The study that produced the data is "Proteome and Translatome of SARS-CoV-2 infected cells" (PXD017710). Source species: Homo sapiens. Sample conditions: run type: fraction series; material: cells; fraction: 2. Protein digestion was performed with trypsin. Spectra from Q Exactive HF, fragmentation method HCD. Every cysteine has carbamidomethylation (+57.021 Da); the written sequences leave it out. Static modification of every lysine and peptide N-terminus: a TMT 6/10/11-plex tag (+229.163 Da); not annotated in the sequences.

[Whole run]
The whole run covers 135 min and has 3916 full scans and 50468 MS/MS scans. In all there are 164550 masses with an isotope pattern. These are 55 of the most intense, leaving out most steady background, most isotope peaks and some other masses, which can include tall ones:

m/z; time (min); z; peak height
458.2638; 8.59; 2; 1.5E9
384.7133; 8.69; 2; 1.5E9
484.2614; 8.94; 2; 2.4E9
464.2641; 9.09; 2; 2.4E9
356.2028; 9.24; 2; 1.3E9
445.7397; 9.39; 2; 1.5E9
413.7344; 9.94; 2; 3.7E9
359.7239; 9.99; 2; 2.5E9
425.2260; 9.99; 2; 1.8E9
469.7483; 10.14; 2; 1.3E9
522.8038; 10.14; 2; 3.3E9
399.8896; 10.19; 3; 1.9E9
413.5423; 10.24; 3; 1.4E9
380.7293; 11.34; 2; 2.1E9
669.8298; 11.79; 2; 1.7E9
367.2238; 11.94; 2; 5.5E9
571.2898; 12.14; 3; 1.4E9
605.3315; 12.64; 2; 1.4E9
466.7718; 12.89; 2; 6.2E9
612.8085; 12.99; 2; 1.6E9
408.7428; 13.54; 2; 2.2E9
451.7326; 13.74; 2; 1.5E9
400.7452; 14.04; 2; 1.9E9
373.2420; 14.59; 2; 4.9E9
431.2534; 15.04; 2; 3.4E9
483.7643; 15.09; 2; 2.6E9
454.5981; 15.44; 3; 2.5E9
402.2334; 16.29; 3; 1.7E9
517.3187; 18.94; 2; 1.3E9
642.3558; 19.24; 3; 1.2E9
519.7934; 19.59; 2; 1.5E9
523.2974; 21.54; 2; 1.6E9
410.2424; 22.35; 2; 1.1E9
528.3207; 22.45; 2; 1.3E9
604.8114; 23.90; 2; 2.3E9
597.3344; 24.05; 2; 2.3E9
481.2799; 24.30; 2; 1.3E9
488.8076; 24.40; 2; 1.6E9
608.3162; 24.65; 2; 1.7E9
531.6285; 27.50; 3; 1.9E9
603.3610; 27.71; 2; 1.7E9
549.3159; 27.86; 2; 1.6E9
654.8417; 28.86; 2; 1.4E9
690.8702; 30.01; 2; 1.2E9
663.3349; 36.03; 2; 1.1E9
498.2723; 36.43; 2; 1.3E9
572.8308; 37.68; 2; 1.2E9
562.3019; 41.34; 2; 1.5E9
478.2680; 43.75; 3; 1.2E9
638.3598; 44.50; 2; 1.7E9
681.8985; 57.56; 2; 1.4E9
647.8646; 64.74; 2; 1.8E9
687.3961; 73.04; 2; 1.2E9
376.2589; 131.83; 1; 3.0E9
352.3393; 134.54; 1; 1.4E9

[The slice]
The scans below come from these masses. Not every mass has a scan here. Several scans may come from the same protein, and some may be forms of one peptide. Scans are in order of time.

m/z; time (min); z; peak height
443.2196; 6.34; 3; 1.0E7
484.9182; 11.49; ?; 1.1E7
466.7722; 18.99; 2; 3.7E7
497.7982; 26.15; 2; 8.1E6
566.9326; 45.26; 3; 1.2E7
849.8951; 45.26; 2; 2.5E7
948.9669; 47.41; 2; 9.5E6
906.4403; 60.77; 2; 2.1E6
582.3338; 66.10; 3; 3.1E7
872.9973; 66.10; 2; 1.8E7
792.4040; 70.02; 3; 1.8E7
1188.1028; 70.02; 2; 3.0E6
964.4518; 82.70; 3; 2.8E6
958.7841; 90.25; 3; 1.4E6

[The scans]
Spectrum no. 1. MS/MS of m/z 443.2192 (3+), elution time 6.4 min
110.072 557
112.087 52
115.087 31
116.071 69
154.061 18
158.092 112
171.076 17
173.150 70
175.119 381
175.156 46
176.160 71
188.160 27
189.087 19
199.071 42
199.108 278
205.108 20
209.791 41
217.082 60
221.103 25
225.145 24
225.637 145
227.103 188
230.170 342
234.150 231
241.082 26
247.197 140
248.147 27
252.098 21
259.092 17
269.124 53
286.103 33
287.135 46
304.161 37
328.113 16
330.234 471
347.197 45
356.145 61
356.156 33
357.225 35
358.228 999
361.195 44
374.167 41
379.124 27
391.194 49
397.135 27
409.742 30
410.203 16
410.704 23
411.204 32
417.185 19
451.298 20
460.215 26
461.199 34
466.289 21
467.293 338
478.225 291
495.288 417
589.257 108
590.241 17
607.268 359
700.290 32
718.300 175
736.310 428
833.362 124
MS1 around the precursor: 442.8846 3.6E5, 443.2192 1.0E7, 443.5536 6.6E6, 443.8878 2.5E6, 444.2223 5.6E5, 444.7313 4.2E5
What each peak is:
175.12	y1+ +R
304.16	y2+ +E
391.19	y3+ +S
478.23	y4+ +S
607.27	y5+ +E
736.31	y6+ +E
833.36	y7+ +P
417.19	y7++
358.23	b1+ +Q
495.29	b2+ +H
248.15	b2++
361.20	b4++ +PE
158.09	y1-NH3+
287.14	y2-NH3+
374.17	y3-NH3+
460.22	y4-H2O+
461.20	y4-NH3+
589.26	y5-H2O+
590.24	y5-NH3+
718.30	y6-H2O+
330.23	a1+
467.29	a2+
189.09	int ES-CO
199.07	int ES-H2O
199.11	int PE-CO
217.08	int ES
227.10	int PE
241.08	int EE-H2O
259.09	int EE
356.15	int PEE
110.07	imm H
112.09	imm R-NH3
230.17	whole tag
Shortlist:
* QHPEESSER [99%]
Source protein: Tight junction protein 1 (TJP1, Q07157)

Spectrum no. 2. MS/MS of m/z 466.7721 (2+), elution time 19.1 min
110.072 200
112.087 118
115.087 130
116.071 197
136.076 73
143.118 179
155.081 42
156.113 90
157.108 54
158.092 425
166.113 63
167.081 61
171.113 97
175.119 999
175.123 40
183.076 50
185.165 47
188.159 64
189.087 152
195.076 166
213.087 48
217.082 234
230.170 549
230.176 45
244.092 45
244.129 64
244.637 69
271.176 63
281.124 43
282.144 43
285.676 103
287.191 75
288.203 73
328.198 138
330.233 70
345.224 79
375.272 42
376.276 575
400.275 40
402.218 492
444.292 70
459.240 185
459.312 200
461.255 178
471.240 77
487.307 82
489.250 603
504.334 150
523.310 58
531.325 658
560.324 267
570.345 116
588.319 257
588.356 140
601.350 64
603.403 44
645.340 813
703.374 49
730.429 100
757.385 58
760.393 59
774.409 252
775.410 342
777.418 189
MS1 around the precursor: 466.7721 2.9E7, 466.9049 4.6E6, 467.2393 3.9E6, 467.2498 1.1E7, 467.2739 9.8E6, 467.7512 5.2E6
What each peak is:
175.12	y1+ +R
288.20	y2+ +L
345.22	y3+ +G
444.29	y4+ +V
531.33	y5+ +S
287.19	b1+ +G
402.22	b2+ +D
489.25	b3+ +S
588.32	b4+ +V
645.34	b5+ +G
157.11	y1-H2O+
158.09	y1-NH3+
271.18	y2-NH3+
328.20	y3-NH3+
471.24	b3-H2O+
461.26	a3+
560.32	a4+
143.12	int GL-CO
171.11	int GL
244.13	int SVG
112.09	imm R-NH3
230.17	whole tag
Shortlist:
* GDSVGLR [99%]
Source protein: Tight junction protein 1 (TJP1, Q07157) (or a close relative)

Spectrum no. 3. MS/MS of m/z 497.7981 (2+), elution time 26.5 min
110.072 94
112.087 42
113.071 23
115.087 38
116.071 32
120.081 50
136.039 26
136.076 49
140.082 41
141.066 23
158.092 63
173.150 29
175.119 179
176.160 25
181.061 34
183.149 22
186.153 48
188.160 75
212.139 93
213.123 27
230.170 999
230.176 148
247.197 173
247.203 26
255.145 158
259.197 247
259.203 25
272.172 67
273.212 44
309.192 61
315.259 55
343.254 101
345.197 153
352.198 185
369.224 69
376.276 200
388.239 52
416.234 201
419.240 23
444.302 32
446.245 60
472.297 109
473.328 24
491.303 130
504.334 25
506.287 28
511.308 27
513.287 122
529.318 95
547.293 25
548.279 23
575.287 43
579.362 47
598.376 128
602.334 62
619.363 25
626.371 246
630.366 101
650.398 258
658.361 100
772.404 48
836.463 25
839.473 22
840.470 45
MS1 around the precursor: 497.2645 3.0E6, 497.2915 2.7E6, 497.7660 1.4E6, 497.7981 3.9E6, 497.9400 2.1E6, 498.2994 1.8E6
What each peak is:
175.12	y1+ +R
272.17	y2+ +P
369.22	y3+ +P
579.36	y5+ +PL
650.40	y6+ +A
345.20	b1+ +D
416.23	b2+ +A
513.29	b3+ +P
626.37	b4+ +L
158.09	y1-NH3+
255.15	y2-NH3+
352.20	y3-NH3+
388.24	a2+
598.38	a4+
112.09	imm R-NH3
230.17	whole tag
Shortlist:
* DAPLPPR [99%]
Source protein: Protein YIF1A (YIF1A, O95070)
Likely also present: LEGENTQDK, 3+, precursor 497.94. Ions: y1+ 376.28, b2+ 472.30, y2+ 491.30, b3+ 529.32, y3+ 619.36, b4+ 658.36, b5+ 772.40

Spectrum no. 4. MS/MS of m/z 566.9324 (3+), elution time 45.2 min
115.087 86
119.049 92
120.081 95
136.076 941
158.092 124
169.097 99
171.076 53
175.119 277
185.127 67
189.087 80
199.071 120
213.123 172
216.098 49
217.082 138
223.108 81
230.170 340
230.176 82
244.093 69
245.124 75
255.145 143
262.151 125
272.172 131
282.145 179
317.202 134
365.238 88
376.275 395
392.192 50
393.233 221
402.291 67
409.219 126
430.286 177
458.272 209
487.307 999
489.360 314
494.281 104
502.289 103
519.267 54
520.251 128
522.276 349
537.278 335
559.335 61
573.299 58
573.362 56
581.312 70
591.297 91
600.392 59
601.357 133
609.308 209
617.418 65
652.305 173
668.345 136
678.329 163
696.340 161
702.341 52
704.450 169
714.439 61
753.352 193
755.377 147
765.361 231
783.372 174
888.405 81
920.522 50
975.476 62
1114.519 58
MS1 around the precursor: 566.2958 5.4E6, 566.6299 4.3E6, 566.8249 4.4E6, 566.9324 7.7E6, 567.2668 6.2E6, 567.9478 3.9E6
What each peak is:
175.12	y1+ +R
262.15	y2+ +S
409.22	y3+ +F
537.28	y4+ +Q
652.31	y5+ +D
753.35	y6+ +T
393.23	b1+ +Y
522.28	b2+ +E
609.31	b3+ +S
696.34	b4+ +S
783.37	b5+ +S
158.09	y1-NH3+
245.12	y2-NH3+
392.19	y3-NH3+
519.27	y4-H2O+
520.25	y4-NH3+
591.30	b3-H2O+
678.33	b4-H2O+
765.36	b5-H2O+
365.24	a1+
494.28	a2+
581.31	a3+
668.35	a4+
755.38	a5+
189.09	int ES-CO
199.07	int ES-H2O
216.10	int DQ-CO
217.08	int ES
244.09	int DQ
120.08	imm F
136.08	imm Y
230.17	whole tag
Shortlist:
* YESSSYTDQFSR [99%]
Source protein: Tight junction protein 1 (TJP1, Q07157)
Likely also present: SLGPPQGEEDSVPR, 3+, precursor 566.30. Ions: y2+ 272.17, b2+ 430.29, y4+ 458.27, b3+ 487.31, y5+ 573.30, y6+ 702.34, y8+ 888.41

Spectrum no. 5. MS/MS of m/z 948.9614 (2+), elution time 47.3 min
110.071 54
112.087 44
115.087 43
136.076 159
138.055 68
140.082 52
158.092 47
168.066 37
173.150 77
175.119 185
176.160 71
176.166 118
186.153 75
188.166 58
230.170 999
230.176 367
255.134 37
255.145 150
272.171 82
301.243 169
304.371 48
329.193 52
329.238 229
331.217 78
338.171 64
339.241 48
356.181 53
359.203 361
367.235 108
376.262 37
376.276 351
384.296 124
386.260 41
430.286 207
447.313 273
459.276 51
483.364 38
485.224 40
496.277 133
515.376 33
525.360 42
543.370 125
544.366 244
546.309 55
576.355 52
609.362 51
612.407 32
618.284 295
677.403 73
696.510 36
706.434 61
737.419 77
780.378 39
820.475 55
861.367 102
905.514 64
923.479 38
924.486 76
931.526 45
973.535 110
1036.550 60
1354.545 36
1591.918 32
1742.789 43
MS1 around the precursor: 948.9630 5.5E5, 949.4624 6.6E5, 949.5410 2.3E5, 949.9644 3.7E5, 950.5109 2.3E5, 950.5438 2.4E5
What each peak is:
175.12	y1+ +R
272.17	y2+ +P
359.20	y3+ +S
618.28	y6+ +GSD
861.37	y8+ +QD
1354.55	y12+
329.24	b1+ +V
430.29	b2+ +T
543.37	b3+ +L
706.43	b4+ +Y
820.48	b5+ +N
1036.55	b7+ +TD
158.09	y1-NH3+
255.15	y2-NH3+
525.36	b3-H2O+
301.24	a1+
515.38	a3+
112.09	imm R-NH3
136.08	imm Y
230.17	whole tag
Shortlist:
* VTLYNTDQDGSDSPR [99%]
Source protein: Forkhead box protein J3 (FOXJ3, Q9UPW0)

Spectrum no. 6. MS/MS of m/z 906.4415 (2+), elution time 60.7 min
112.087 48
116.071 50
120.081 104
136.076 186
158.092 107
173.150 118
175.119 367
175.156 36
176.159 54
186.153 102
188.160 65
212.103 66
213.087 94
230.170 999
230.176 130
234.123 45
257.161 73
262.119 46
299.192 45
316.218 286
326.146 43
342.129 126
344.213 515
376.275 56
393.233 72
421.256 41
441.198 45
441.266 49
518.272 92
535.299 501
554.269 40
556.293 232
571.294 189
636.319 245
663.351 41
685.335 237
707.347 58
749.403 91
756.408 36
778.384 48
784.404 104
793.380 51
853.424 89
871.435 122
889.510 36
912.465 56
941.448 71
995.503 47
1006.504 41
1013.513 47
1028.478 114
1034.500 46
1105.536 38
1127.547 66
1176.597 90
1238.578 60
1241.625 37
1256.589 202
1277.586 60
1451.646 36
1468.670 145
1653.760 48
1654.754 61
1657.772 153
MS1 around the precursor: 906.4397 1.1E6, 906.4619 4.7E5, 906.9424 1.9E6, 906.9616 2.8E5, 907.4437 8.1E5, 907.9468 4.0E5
What each peak is:
175.12	y1+ +R
421.26	y3+ +FV
535.30	y4+ +N
707.35	y6+ +GD
778.38	y7+ +A
941.45	y8+ +Y
1028.48	y9+ +S
1127.55	y10+ +V
1256.59	y11+ +E
1468.67	y13+ +PD
344.21	b1+ +N
441.27	b2+ +P
556.29	b3+ +D
685.34	b4+ +E
784.40	b5+ +V
871.44	b6+ +S
1034.50	b7+ +Y
1105.54	b8+ +A
1277.59	b10+ +GD
158.09	y1-NH3+
257.16	y2-NH3+
518.27	y4-NH3+
1238.58	y11-H2O+
1451.65	y13-NH3+
853.42	b6-H2O+
316.22	a1+
756.41	a5+
1006.50	a7+
213.09	int PD
234.12	int NF-CO
262.12	int NF
342.13	int PDE
441.20	int PDEV
112.09	imm R-NH3
120.08	imm F
136.08	imm Y
230.17	whole tag
Shortlist:
* NPDEVSYAGDNFVR [99%]
Source protein: Pre-mRNA-splicing factor SLU7 (SLU7, O95391)

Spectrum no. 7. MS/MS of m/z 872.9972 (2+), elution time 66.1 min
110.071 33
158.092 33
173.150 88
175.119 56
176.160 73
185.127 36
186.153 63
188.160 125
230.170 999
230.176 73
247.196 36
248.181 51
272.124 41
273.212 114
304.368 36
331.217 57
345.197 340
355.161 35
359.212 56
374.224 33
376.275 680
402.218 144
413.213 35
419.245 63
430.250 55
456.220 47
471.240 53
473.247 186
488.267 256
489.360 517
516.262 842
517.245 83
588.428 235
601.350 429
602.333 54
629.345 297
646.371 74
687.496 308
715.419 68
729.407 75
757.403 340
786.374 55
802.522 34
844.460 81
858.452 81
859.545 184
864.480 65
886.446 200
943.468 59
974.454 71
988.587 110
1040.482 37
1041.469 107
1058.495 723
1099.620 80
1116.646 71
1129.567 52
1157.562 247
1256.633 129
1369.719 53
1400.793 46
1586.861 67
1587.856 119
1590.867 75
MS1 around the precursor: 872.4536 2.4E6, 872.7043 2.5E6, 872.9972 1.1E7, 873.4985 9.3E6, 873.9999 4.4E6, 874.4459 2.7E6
What each peak is:
376.28	y1+ +K
489.36	y2+ +L
588.43	y3+ +V
687.50	y4+ +V
802.52	y5+ +D
859.55	y6+ +G
988.59	y7+ +E
1116.65	y8+ +Q
1400.79	y11+ +GNI
345.20	b1+ +D
402.22	b2+ +G
516.26	b3+ +N
629.35	b4+ +I
757.40	b5+ +Q
886.45	b6+ +E
943.47	b7+ +G
1058.50	b8+ +D
1157.56	b9+ +V
1256.63	b10+ +V
1369.72	b11+ +L
1099.62	y8-NH3+
1040.48	b8-H2O+
1041.47	b8-NH3+
374.22	a2+
488.27	a3+
601.35	a4+
729.41	a5+
858.45	a6+
1129.57	a9+
864.48	p-NH3++
272.12	int GDV
413.21	int GNIQ
230.17	whole tag
Shortlist:
* DGNIQEGDVVLK [99%]
Source protein: Tight junction protein 1 (TJP1, Q07157)

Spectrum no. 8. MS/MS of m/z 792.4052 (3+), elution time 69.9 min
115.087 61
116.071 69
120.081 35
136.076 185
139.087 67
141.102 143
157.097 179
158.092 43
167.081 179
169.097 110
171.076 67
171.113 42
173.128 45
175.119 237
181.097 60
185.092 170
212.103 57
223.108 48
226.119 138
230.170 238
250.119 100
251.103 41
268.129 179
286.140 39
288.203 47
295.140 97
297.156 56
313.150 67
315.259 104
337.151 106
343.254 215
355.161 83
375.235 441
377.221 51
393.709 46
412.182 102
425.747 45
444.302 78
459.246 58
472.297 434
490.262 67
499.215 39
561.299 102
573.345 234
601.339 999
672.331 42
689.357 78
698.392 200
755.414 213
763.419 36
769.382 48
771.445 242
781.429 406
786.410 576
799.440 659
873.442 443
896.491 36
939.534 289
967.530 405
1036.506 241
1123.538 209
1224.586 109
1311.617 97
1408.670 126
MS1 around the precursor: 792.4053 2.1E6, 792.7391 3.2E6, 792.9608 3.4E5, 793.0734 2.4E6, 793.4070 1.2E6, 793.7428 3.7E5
What each peak is:
175.12	y1+ +R
288.20	y2+ +L
375.24	y3+ +S
490.26	y4+ +D
561.30	y5+ +A
689.36	y6+ +Q
786.41	y7+ +P
393.71	y7++
873.44	y8+ +S
1036.51	y9+ +Y
1123.54	y10+ +S
1224.59	y11+ +T
1311.62	y12+ +S
1408.67	y13+ +P
343.25	b1+ +L
472.30	b2+ +E
601.34	b3+ +E
698.39	b4+ +P
799.44	b5+ +T
896.49	b6+ +P
967.53	b7+ +A
158.09	y1-NH3+
672.33	y6-NH3+
769.38	y7-NH3+
781.43	b5-H2O+
315.26	a1+
444.30	a2+
573.35	a3+
771.45	a5+
939.53	a7+
141.10	int PA-CO
157.10	int PS-CO
167.08	int PS-H2O
169.10	int PA
185.09	int PS
223.11	int SY-CO
226.12	int PQ
251.10	int SY
268.13	int PST-H2O
286.14	int PST
295.14	int SPQ-H2O
297.16	int PQA
313.15	int SPQ
412.18	int PQAD
499.22	int PQADS
136.08	imm Y
230.17	whole tag
Shortlist:
* LEEPTPAPSTSYSPQADSLR [99%]
Source protein: Tight junction protein 1 (TJP1, Q07157)

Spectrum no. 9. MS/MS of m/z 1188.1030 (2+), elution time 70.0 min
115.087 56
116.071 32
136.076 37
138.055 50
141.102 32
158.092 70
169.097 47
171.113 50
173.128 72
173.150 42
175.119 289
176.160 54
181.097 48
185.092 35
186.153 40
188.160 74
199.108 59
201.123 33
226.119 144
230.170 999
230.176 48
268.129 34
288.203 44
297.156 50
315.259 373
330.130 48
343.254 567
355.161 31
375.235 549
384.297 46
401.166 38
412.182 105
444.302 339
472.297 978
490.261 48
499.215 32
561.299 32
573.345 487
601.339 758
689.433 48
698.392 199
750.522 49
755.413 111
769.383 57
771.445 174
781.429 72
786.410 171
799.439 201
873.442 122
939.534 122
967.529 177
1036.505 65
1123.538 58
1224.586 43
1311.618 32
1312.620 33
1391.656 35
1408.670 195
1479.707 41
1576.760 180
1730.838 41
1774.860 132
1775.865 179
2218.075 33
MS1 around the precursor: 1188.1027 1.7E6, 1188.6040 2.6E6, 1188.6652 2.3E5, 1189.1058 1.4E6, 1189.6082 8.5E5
The same neutral mass as scan 8, at another charge and at about the same time. Shared peaks include that scan's y5+, y7+, y8+, y9+, y10+, y11+, y12+ and y13+.
What each peak is:
175.12	y1+ +R
288.20	y2+ +L
375.24	y3+ +S
490.26	y4+ +D
561.30	y5+ +A
786.41	y7+ +PQ
873.44	y8+ +S
1036.51	y9+ +Y
1123.54	y10+ +S
1224.59	y11+ +T
1311.62	y12+ +S
1408.67	y13+ +P
1479.71	y14+ +A
1576.76	y15+ +P
1774.86	y17+ +PT
343.25	b1+ +L
472.30	b2+ +E
601.34	b3+ +E
698.39	b4+ +P
799.44	b5+ +T
967.53	b7+ +PA
158.09	y1-NH3+
769.38	y7-NH3+
781.43	b5-H2O+
315.26	a1+
444.30	a2+
573.35	a3+
771.45	a5+
939.53	a7+
141.10	int PA-CO
169.10	int PA
171.11	int PT-CO
173.13	int SL-CO
181.10	int PT-H2O
185.09	int PS
199.11	int PT
201.12	int SL
226.12	int PQ
297.16	int PQA
412.18	int PQAD
499.22	int PQADS
136.08	imm Y
230.17	whole tag
1312.62	y12+ iso1
1775.87	y17+ iso1
Shortlist:
* LEEPTPAPSTSYSPQADSLR [99%]
Source protein: Tight junction protein 1 (TJP1, Q07157)

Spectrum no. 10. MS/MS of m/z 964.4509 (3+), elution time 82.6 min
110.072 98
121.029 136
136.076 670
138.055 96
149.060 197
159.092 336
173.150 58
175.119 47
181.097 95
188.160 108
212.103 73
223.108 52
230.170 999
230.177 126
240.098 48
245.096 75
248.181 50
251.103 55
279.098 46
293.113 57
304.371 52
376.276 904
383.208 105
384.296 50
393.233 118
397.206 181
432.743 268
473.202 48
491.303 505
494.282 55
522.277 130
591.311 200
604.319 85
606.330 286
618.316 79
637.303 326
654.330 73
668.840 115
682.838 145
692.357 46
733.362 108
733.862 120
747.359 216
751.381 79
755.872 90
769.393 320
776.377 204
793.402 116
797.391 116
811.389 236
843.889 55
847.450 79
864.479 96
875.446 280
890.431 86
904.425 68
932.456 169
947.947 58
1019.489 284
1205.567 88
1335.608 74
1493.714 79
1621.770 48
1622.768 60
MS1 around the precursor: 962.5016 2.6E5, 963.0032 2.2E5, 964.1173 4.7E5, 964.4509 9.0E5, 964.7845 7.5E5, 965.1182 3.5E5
What each peak is:
376.28	y1+ +K
491.30	y2+ +D
606.33	y3+ +D
769.39	y4+ +Y
932.46	y5+ +Y
1019.49	y6+ +S
1205.57	y7+ +W
393.23	b1+ +Y
522.28	b2+ +E
637.30	b3+ +D
793.40	b4+ +R
397.21	b4++
751.38	y4-H2O+
776.38	b4-NH3+
875.45	b5-NH3+
1493.71	b10-CH4SO+
1621.77	b11-CH4SO+
494.28	a2+
223.11	int SY-CO
245.10	int PM[Oxidation]
251.10	int SY
279.10	int YD
293.11	int YE
136.08	imm Y
159.09	imm W
230.17	whole tag
1622.77	b11-CH4SO+ iso1
Shortlist:
* YEDRVPM[Oxidation]YEEQWSYYDDK picked at isotope +1 [95%]
Source protein: Tight junction protein 1 (TJP1, Q07157)

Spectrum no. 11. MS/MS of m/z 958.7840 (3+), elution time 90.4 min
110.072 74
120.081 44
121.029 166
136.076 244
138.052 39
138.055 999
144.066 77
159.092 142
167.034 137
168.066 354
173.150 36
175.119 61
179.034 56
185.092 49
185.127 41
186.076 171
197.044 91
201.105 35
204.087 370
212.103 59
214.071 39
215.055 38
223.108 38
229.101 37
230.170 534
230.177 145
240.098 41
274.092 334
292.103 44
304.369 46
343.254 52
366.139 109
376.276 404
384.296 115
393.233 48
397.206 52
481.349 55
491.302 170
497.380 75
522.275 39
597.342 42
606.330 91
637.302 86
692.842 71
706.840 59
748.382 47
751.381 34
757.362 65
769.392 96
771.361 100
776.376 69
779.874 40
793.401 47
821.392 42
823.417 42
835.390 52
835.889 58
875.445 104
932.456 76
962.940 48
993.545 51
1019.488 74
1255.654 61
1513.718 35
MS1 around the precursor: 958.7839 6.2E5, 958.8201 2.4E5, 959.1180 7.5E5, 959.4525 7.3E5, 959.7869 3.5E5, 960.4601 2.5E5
What each peak is:
376.28	y1+ +K
491.30	y2+ +D
606.33	y3+ +D
769.39	y4+ +Y
932.46	y5+ +Y
1019.49	y6+ +S
393.23	b1+ +Y
522.28	b2+ +E
637.30	b3+ +D
793.40	b4+ +R
397.21	b4++
706.84	b9++
771.36	b10++ +E
835.39	b11++ +Q
751.38	y4-H2O+
776.38	b4-NH3+
875.45	b5-NH3+
962.94	b13-H2O++
136.08	imm Y
159.09	imm W
230.17	whole tag
835.89	b11++ iso1
Shortlist:
* YEDRVPMYEEQWSYYDDK [99%]
Source protein: Tight junction protein 1 (TJP1, Q07157)

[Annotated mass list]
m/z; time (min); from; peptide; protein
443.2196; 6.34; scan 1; QHPEESSER; TJP1
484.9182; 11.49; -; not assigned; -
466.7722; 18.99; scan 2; GDSVGLR; TJP1 (or a close relative)
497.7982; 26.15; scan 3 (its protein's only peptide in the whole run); DAPLPPR; YIF1A (rests on one peptide)
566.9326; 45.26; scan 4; YESSSYTDQFSR; TJP1
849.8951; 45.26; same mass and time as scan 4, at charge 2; YESSSYTDQFSR; TJP1
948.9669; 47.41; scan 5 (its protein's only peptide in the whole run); VTLYNTDQDGSDSPR; FOXJ3 (rests on one peptide)
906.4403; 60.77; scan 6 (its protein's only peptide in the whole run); NPDEVSYAGDNFVR; SLU7 (rests on one peptide)
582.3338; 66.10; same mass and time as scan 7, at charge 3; DGNIQEGDVVLK; TJP1
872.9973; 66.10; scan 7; DGNIQEGDVVLK; TJP1
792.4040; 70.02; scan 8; LEEPTPAPSTSYSPQADSLR; TJP1
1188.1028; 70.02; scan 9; LEEPTPAPSTSYSPQADSLR; TJP1
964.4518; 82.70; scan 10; YEDRVPM[Oxidation]YEEQWSYYDDK picked at isotope +1; TJP1
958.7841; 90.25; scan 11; YEDRVPMYEEQWSYYDDK; TJP1

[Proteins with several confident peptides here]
- Scans 1, 2, 4, 7, 8, 9, 10 and 11: 6 peptides of Tight junction protein 1 (TJP1, Q07157). These scans cover residues 220-231, 430-436, 956-975, 1061-1072, 1080-1097 and 1118-1126 of its 1748 residues. 1 of the peptides could also come from a close relative.